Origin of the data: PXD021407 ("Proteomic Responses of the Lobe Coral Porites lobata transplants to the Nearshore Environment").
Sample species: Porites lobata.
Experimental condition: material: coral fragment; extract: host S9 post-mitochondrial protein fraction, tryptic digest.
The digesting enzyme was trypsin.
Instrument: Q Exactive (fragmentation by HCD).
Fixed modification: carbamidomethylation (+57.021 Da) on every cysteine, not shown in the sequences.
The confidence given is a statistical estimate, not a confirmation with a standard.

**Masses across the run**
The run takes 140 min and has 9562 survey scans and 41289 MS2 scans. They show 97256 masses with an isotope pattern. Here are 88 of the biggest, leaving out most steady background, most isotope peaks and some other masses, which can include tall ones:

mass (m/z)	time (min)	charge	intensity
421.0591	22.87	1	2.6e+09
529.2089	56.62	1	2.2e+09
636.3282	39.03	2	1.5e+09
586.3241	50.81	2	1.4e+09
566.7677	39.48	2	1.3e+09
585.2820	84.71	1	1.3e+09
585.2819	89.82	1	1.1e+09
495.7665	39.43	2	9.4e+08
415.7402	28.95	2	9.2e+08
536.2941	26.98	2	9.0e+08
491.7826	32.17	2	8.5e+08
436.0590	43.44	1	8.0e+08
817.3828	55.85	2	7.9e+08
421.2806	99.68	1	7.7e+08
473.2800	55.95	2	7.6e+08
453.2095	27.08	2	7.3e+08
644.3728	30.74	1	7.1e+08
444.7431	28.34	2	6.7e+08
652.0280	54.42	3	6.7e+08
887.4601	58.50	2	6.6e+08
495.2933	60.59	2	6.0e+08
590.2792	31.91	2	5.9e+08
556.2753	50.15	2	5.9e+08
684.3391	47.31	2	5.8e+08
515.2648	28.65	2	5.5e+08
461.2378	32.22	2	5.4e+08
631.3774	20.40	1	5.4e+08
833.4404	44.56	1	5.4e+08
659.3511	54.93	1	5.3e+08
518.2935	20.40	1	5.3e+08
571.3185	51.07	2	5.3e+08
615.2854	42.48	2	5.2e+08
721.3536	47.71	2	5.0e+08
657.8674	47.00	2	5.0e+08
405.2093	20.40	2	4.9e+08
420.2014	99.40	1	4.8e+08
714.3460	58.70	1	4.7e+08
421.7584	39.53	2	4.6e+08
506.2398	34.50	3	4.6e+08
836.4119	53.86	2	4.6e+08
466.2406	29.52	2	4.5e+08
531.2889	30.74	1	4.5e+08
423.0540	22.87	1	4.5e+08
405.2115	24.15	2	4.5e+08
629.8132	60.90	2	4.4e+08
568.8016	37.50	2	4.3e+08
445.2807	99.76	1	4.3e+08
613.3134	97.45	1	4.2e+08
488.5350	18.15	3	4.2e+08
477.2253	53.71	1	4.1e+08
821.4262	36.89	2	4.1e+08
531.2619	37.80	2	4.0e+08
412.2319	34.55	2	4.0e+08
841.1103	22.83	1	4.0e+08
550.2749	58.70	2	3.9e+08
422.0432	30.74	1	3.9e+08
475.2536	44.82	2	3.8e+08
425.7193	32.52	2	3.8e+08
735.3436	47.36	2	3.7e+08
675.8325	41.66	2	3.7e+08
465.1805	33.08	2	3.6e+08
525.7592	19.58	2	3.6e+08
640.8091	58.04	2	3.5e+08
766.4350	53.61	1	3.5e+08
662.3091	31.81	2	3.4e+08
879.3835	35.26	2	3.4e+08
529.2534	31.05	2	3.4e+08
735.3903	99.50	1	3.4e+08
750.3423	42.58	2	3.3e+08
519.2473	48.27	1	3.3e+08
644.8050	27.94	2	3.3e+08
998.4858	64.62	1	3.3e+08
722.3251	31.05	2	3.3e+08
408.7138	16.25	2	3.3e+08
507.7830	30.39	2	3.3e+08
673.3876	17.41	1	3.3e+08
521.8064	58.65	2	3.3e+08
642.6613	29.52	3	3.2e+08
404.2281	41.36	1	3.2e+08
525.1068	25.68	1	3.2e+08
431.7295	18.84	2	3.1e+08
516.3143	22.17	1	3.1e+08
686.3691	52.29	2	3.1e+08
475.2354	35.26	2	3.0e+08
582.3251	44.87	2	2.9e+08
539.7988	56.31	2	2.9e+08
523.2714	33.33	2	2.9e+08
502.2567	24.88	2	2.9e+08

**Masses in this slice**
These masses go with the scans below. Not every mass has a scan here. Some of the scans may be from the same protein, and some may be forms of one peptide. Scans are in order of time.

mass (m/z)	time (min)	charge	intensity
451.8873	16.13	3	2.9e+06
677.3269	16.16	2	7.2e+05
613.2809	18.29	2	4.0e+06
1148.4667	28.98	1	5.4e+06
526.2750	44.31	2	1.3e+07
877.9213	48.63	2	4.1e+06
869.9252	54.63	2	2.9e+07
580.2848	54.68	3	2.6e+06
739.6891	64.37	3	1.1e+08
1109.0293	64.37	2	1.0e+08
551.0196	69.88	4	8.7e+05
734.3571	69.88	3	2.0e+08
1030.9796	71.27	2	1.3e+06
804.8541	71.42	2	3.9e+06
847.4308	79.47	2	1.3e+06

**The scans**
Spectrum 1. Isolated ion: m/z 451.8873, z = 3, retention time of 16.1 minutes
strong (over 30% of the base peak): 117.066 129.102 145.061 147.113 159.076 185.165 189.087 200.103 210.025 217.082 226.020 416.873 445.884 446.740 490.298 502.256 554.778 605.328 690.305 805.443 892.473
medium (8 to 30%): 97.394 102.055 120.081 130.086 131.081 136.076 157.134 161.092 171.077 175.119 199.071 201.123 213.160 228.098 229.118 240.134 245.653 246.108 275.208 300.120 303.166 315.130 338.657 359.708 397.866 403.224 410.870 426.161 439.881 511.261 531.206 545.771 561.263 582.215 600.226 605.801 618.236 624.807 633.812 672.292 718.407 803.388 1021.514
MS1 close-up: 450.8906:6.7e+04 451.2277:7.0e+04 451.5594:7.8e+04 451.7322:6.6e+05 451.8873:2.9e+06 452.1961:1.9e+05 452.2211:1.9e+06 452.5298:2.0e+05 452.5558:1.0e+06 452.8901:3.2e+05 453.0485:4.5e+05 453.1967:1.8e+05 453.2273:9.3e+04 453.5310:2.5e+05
Best hit: SGTSESSIDSQKK - very strong
Protein: MHD domain-containing protein (PLOB_00026840, A0ABN8NUB8)
Interpreted peaks:
imm(E)	102.055
a2	117.066
y1-H2O	129.102
y1-NH3	130.086
int. GT-CO	131.081
b2	145.061
y1	147.113
int. GT	159.076
int. TS-CO	161.092
int. TS-H2O	171.077
int. TS	189.087
int. SE-H2O	199.071
int. SI	201.123
int. SE	217.082
b3-H2O	228.098
int. ID	229.118
y4^2+	245.653
b3	246.108
y2	275.208
y5^2+	303.166
b4-H2O	315.130
y6^2+	359.708
y7^2+	403.224
precursor-H2O^3+	445.884
y8^2+	446.740
y4	490.298
y9-H2O^2+	502.256
y9^2+	511.261
b6-H2O	531.206
y10-H2O^2+	545.771
y10^2+	554.778
y5	605.328
b7-H2O	618.236
y12-H2O^2+	624.807
y12^2+	633.812
y6	718.407
y7	805.443
y8	892.473
y9	1021.514

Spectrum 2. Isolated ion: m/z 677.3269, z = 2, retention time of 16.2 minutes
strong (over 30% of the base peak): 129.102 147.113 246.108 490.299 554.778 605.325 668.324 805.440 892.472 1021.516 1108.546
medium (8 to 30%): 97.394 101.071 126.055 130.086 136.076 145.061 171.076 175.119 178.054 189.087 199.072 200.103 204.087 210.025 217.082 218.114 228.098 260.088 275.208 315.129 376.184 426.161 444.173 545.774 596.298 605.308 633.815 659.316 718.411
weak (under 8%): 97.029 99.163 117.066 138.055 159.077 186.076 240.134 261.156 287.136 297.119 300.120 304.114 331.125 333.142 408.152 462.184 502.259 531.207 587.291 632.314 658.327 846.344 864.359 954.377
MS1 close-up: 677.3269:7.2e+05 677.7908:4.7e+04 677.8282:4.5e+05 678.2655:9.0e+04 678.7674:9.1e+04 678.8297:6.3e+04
The same neutral mass as scan 1, in a different charge state and at about the same time. Recurring here: that scan's y4, y5, y6, y7, y8, y9, y10^2+ and y12^2+.
Best hit: SGTSESSIDSQKK - very strong
Protein: MHD domain-containing protein (PLOB_00026840, A0ABN8NUB8)
Interpreted peaks:
imm(Q)	101.071
a2	117.066
y1-H2O	129.102
y1-NH3	130.086
b2	145.061
y1	147.113
int. GT	159.077
int. TS-H2O	171.076
int. TS	189.087
int. SE-H2O	199.072
int. SE	217.082
a3	218.114
b3-H2O	228.098
b3	246.108
y2	275.208
int. SES	304.114
b4-H2O	315.129
int. DSQ	331.125
b4	333.142
b5-H2O	444.173
b5	462.184
y4	490.299
y9-H2O^2+	502.259
b6-H2O	531.207
y10-H2O^2+	545.774
y10^2+	554.778
y11-H2O^2+	596.298
y11^2+	605.308
y5	605.325
y12^2+	633.815
precursor-H2O^2+	668.324
y6	718.411
y7	805.440
b9-H2O	846.344
b9	864.359
y8	892.472
y9	1021.516
y10	1108.546

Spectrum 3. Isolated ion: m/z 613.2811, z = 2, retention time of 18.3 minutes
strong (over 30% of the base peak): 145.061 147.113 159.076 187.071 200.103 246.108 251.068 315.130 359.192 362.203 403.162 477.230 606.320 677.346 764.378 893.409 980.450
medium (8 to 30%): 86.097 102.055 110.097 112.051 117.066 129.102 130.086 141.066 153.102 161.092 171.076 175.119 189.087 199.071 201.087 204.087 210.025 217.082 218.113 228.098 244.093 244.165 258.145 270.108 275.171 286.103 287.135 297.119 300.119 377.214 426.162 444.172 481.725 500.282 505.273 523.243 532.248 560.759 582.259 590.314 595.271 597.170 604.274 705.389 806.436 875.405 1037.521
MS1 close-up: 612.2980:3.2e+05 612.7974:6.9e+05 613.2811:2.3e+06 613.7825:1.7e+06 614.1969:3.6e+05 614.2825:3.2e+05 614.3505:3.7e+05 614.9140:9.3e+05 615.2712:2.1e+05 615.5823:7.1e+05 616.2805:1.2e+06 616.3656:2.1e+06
Against scan 2, this peptide measures about 128.09 Da lighter. The peaks in common include that scan's b2, b3 and y1. Moved by the same mass: that scan's y4 to 362.203 (y3 here), y5 to 477.230 (y4 here), y6 to 590.314 (y5 here), y7 to 677.346 (y6 here), y8 to 764.378 (y7 here).
Best hit: SGTSESSIDSQK - very strong
Protein: MHD domain-containing protein (PLOB_00026840, A0ABN8NUB8)
Interpreted peaks:
imm(L/I)	86.097
imm(E)	102.055
a2	117.066
y1-H2O	129.102
y1-NH3	130.086
int. GT-H2O	141.066
b2	145.061
y1	147.113
int. GT	159.076
int. TS-CO	161.092
int. TS-H2O	171.076
int. TS	189.087
int. SE-H2O	199.071
int. SE	217.082
a3	218.113
b3-H2O	228.098
b3	246.108
y2-NH3	258.145
y2	275.171
b4-H2O	315.130
y3	362.203
b5-H2O	444.172
y4	477.230
y9-H2O^2+	481.725
y10-H2O^2+	532.248
y11-H2O^2+	560.759
y5	590.314
precursor-H2O^2+	604.274
y6	677.346
y7	764.378
y8-H2O	875.405
y9	980.450

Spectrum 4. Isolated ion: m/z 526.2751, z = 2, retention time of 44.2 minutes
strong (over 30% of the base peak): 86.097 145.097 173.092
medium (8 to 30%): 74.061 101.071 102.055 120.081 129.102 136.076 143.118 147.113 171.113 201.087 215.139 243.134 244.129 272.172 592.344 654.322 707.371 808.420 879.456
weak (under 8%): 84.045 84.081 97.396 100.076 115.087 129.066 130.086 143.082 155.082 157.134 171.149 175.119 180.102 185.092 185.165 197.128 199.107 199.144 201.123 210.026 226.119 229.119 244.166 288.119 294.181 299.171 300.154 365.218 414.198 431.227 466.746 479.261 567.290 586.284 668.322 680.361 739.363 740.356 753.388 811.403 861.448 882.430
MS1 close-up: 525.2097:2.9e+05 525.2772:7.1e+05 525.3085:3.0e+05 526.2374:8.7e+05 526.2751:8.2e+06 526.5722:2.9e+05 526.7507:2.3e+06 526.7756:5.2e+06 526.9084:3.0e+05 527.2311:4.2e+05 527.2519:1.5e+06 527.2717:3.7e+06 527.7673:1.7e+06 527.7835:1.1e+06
Best hit: TAATDLNAFK - very strong
Protein: Uridylate-specific endoribonuclease (PLOB_00012313, A0ABN8QY48)
Interpreted peaks:
a1	74.061
imm(K-NH3)	84.081
imm(L/I)	86.097
int. AA-CO	115.087
imm(F)	120.081
y1-H2O	129.102
y1-NH3	130.086
int. AA	143.082
a2	145.097
y1	147.113
b2-H2O	155.082
b2	173.092
int. DL-CO	201.123
b3-H2O	226.119
int. DL	229.119
b3	244.129
int. ATD	288.119
y2	294.181
int. LNA	299.171
y3	365.218
int. DLNA	414.198
y8-H2O^2+	431.227
y9-H2O^2+	466.746
y4	479.261
y5	592.344
y6	707.371
b8-H2O	740.356
y7	808.420
y8-H2O	861.448
y8	879.456

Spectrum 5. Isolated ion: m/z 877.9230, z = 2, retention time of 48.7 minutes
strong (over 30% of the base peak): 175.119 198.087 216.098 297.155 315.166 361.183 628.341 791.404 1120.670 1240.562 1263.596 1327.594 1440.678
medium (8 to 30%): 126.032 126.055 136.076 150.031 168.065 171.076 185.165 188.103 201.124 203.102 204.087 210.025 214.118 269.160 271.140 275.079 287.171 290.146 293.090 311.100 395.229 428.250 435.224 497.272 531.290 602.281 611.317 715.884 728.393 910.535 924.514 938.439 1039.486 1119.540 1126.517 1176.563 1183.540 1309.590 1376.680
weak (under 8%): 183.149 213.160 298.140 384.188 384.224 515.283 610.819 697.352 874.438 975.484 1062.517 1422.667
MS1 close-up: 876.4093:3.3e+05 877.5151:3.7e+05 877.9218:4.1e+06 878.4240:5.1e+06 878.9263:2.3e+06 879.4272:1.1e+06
Best hit: NTVLSGGSTM[Oxidation]YPGIADR - very strong
Protein: Actin (PLOB_00035837, A0ABN8MVY4)
Interpreted peaks:
imm(Y)	136.076
y1	175.119
int. VL-CO	185.165
a2	188.103
b2-H2O	198.087
int. TV	201.124
int. VL	213.160
b2	216.098
a3	287.171
y2	290.146
b3-H2O	297.155
b3-NH3	298.140
b3	315.166
y3	361.183
b4	428.250
b5-H2O	497.272
b5	515.283
y5	531.290
b7-H2O	611.317
y6	628.341
y7	791.404
y8-CH4SO	874.438
y8	938.439
y9-CH4SO	975.484
y9	1039.486
y10-CH4SO	1062.517
y11-CH4SO	1119.540
y10	1126.517
y12-CH4SO	1176.563
y11	1183.540
y12	1240.562
y13-CH4SO	1263.596
y13-H2O	1309.590
y13	1327.594
y14-CH4SO	1376.680
y14-H2O	1422.667
y14	1440.678

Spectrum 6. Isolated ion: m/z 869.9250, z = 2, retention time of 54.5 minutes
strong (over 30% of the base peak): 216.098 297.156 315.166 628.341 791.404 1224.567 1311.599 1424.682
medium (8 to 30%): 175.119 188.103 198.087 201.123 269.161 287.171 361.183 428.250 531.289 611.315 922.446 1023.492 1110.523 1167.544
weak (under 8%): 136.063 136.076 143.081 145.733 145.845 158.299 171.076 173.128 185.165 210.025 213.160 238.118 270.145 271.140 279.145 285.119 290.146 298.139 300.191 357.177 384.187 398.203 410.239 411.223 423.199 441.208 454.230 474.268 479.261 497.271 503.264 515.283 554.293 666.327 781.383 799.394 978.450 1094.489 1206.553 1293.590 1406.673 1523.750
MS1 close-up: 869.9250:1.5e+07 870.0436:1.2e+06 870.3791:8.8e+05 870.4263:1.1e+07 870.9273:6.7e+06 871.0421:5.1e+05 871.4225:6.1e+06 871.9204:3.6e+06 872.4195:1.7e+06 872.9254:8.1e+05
Against scan 5, the neutral mass is about 16.00 Da lighter. The peaks in common include scan 5's b4, b5, y1, y2, y3, y5, y6 and y7. Moved by the same mass: scan 5's y8 to 922.446, y9 to 1023.492, y10 to 1110.523, y11 to 1167.544, y12 to 1224.567.
Best hit: NTVLSGGSTMYPGIADR - very strong
Protein: Actin (PLOB_00035837, A0ABN8MVY4)
Interpreted peaks:
imm(Y)	136.076
int. TV-CO	173.128
y1	175.119
int. VL-CO	185.165
a2	188.103
b2-H2O	198.087
int. TV	201.123
int. VL	213.160
b2	216.098
a3	287.171
y2	290.146
b3-H2O	297.156
b3-NH3	298.139
int. VLS	300.191
b3	315.166
int. GIAD	357.177
y3	361.183
b4-H2O	410.239
b4-NH3	411.223
b4	428.250
int. PGIAD	454.230
y4	474.268
b5-H2O	497.271
b5	515.283
y5	531.289
b6-H2O	554.293
b7-H2O	611.315
y6	628.341
y7	791.404
b9-H2O	799.394
y8	922.446
y9	1023.492
b11-NH3	1094.489
y10	1110.523
y11	1167.544
y12-H2O	1206.553
y12	1224.567
y13-H2O	1293.590
y13	1311.599
y14-H2O	1406.673
y14	1424.682
y15	1523.750

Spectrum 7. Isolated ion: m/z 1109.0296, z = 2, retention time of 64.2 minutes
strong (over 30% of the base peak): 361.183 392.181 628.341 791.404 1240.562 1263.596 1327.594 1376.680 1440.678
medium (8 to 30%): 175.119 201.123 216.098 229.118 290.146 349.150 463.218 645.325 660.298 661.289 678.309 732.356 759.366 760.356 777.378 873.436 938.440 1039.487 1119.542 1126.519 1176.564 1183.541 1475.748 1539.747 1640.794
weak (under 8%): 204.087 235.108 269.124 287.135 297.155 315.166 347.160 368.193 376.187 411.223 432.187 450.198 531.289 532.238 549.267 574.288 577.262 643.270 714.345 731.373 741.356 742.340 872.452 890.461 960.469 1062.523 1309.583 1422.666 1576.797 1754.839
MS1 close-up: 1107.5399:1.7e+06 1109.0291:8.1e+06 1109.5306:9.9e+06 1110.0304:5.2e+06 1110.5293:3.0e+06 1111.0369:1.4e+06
Relative to scan 5, this peptide measures about 462.21 Da heavier. The peaks in common include scan 5's y7, y8, y9, y10, y11, y12, y13 and y14. Shifted by that mass: scan 5's b2 to 678.309 (b6 here), b3 to 777.378 (b7 here), b4 to 890.461 (b8 here).
Best hit: DLYANTVLSGGSTM[Oxidation]YPGIADR - very strong
Protein: Actin (PLOB_00035837, A0ABN8MVY4)
Interpreted peaks:
y1	175.119
a2	201.123
int. NT	216.098
b2	229.118
int. YA	235.108
int. ANT-H2O	269.124
int. ANT	287.135
y2	290.146
int. NTV-H2O	297.155
int. NTV	315.166
int. YAN	349.150
y3	361.183
b3	392.181
int. YANT	450.198
b4	463.218
y5	531.289
a5	549.267
b5	577.262
y6	628.341
b6-H2O	660.298
b6	678.309
b7-H2O	759.366
b7-NH3	760.356
b7	777.378
y7	791.404
b8-H2O	872.452
b8-NH3	873.436
b8	890.461
y8	938.440
b9-NH3	960.469
y9	1039.487
y10-CH4SO	1062.523
y11-CH4SO	1119.542
y10	1126.519
y12-CH4SO	1176.564
y11	1183.541
y12	1240.562
y13-CH4SO	1263.596
y13-H2O	1309.583
y13	1327.594
y14-CH4SO	1376.680
y14-H2O	1422.666
y14	1440.678
y15-CH4SO	1475.748
y15	1539.747
y16-CH4SO	1576.797
y16	1640.794
y17	1754.839

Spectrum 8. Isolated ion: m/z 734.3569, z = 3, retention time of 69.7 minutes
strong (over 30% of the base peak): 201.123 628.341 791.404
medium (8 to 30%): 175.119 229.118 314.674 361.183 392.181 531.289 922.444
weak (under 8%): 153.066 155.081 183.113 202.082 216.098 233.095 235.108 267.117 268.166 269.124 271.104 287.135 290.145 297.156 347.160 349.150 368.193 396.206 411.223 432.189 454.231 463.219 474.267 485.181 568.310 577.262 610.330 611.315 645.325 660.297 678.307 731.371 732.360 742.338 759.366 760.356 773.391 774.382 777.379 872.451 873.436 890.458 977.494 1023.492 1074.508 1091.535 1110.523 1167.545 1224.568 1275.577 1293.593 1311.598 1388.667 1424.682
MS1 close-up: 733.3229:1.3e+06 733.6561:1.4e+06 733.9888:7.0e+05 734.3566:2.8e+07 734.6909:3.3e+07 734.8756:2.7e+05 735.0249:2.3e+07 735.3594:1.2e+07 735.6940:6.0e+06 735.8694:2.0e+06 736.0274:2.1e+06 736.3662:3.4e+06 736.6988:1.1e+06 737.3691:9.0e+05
Against scan 7, this peptide measures about 16.00 Da lighter. Recurring here: scan 7's b7, b8, y1, y2, y3, y5, y6 and y7. Shifted by that mass: that scan's y8 to 922.444, y9 to 1023.492, y10 to 1110.523, y11 to 1167.545, y12 to 1224.568.
Best hit: DLYANTVLSGGSTMYPGIADR - very strong
Protein: Actin (PLOB_00035837, A0ABN8MVY4)
Interpreted peaks:
int. PG	155.081
y1	175.119
a2	201.123
int. SGG	202.082
int. NT	216.098
b2	229.118
int. TM	233.095
int. YA	235.108
int. PGI	268.166
int. ANT-H2O	269.124
int. ANT	287.135
y2	290.145
y6^2+	314.674
int. YAN	349.150
y3	361.183
b3	392.181
y7^2+	396.206
int. PGIAD	454.231
b4	463.219
y4	474.267
y5	531.289
b5	577.262
y6-H2O	610.330
y6-NH3	611.315
y6	628.341
b6-H2O	660.297
b6	678.307
b7-H2O	759.366
b7-NH3	760.356
y7-H2O	773.391
y7-NH3	774.382
b7	777.379
y7	791.404
b8-H2O	872.451
b8-NH3	873.436
b8	890.458
y8	922.444
b9	977.494
y9	1023.492
b11-NH3	1074.508
b11	1091.535
y10	1110.523
y11	1167.545
y12	1224.568
y13-H2O	1293.593
y13	1311.598
y14	1424.682

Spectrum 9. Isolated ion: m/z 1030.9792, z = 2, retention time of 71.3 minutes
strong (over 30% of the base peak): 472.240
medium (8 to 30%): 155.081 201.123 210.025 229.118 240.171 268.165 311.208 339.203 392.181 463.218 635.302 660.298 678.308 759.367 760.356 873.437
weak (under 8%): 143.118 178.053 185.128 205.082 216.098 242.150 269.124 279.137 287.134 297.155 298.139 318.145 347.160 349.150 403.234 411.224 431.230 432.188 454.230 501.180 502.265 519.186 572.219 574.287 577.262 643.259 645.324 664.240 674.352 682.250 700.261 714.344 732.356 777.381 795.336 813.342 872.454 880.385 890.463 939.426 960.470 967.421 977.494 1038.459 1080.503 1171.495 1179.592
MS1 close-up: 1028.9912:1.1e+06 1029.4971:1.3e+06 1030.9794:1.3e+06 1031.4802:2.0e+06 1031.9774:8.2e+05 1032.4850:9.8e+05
Against scan 7, the neutral mass is about 156.10 Da lighter. The peaks in common include scan 7's b2, b3, b4, b5, b6, b7 and b8. Moved by the same mass: scan 7's y3 to 205.082 (y2 here), y6 to 472.240 (y5 here), y7 to 635.302 (y6 here), y13 to 1171.495 (y12 here).
Best hit: DLYANTVLSGGSTM[Oxidation]YPGIAD - very strong
Protein: Actin (PLOB_00035837, A0ABN8MVY4)
Interpreted peaks:
int. PG	155.081
int. IA	185.128
a2	201.123
y2	205.082
int. NT	216.098
b2	229.118
int. GIA	242.150
int. PGI	268.165
int. ANT-H2O	269.124
int. ANT	287.134
int. YPG	318.145
int. PGIA	339.203
int. YAN	349.150
b3	392.181
int. YPGI	431.230
y5-H2O	454.230
b4	463.218
y5	472.240
b5	577.262
y6	635.302
b6-H2O	660.298
b6	678.308
b7-H2O	759.367
b7-NH3	760.356
b7	777.381
b8-H2O	872.454
b8-NH3	873.437
b8	890.463
b9-NH3	960.470
b9	977.494
y12	1171.495

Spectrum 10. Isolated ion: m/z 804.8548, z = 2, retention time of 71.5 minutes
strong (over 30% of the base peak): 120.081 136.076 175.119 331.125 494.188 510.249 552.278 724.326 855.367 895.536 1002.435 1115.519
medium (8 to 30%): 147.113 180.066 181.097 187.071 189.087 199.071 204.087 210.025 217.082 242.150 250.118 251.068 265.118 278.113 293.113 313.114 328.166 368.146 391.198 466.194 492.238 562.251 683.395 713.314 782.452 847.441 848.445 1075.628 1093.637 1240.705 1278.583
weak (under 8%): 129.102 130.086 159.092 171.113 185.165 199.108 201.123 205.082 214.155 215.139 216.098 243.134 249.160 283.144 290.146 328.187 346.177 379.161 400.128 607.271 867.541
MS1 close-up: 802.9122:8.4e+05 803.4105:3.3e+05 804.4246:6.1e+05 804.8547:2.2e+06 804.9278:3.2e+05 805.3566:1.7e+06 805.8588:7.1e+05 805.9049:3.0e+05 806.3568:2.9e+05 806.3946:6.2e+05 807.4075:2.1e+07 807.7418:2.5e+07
Best hit: no peptide assigned

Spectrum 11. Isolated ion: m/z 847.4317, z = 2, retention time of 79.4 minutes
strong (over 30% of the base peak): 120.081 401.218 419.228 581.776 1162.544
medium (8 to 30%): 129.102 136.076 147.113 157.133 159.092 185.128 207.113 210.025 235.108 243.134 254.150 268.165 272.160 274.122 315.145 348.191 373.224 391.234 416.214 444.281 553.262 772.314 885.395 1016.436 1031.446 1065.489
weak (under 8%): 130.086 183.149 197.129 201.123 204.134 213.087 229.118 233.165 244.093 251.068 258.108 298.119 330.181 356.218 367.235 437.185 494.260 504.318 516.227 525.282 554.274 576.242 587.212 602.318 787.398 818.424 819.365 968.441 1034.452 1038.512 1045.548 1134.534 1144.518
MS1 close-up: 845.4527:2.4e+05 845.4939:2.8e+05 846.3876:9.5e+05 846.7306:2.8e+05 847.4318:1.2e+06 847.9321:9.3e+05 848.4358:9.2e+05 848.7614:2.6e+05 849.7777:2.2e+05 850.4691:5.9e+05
Best hit: AISFIPPDGEFELMK - very strong
Protein: MHD domain-containing protein (PLOB_00026840, A0ABN8NUB8)
Interpreted peaks:
imm(F)	120.081
y1-H2O	129.102
y1-NH3	130.086
y1	147.113
a2	157.133
b2	185.128
int. IS	201.123
int. SF-CO	207.113
int. PD	213.087
int. SF	235.108
int. EL	243.134
b3-H2O	254.150
b3	272.160
int. ISF-H2O	330.181
int. ISF	348.191
y3-H2O	373.224
y3	391.234
b4-H2O	401.218
b4	419.228
y10^2+	581.776
y8	968.441
y9	1065.489
y10	1162.544
Likely co-fragmented peptide: WQPIPDCVDAVLLPDSGVCPDGK/3 at m/z 846.74, with y2 204.134, b2 315.145, y4 416.214, b4 525.282, y5 576.242, y8 819.365, y10 1031.446

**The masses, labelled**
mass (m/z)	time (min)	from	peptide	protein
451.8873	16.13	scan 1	SGTSESSIDSQKK	MHD domain-containing protein (A0ABN8NUB8)
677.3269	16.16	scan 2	SGTSESSIDSQKK	MHD domain-containing protein (A0ABN8NUB8)
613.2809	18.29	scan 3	SGTSESSIDSQK	MHD domain-containing protein (A0ABN8NUB8)
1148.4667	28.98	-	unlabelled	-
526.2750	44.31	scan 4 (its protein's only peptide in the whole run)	TAATDLNAFK	Uridylate-specific endoribonuclease (A0ABN8QY48) (rests on one peptide)
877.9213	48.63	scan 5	NTVLSGGSTM[Oxidation]YPGIADR	Actin (A0ABN8MVY4)
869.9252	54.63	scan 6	NTVLSGGSTMYPGIADR	Actin (A0ABN8MVY4)
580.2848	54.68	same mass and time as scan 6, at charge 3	NTVLSGGSTMYPGIADR	Actin (A0ABN8MVY4)
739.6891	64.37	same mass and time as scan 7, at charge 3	DLYANTVLSGGSTM[Oxidation]YPGIADR	Actin (A0ABN8MVY4)
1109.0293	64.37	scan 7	DLYANTVLSGGSTM[Oxidation]YPGIADR	Actin (A0ABN8MVY4)
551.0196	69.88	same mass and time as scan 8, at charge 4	DLYANTVLSGGSTMYPGIADR	Actin (A0ABN8MVY4)
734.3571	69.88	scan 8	DLYANTVLSGGSTMYPGIADR	Actin (A0ABN8MVY4)
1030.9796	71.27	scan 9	DLYANTVLSGGSTM[Oxidation]YPGIAD	Actin (A0ABN8MVY4)
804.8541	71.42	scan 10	unlabelled	-
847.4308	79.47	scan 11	AISFIPPDGEFELMK	MHD domain-containing protein (A0ABN8NUB8)

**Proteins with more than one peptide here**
- Scans 1, 2, 3 and 11: 3 peptides of MHD domain-containing protein (PLOB_00026840, A0ABN8NUB8). These scans cover residues 223-235 and 264-278 of its 437 residues.
- Scans 5, 6, 7, 8 and 9: 3 peptides of Actin (PLOB_00035837, A0ABN8MVY4). These scans cover residues 1469-1489 of its 1701 residues.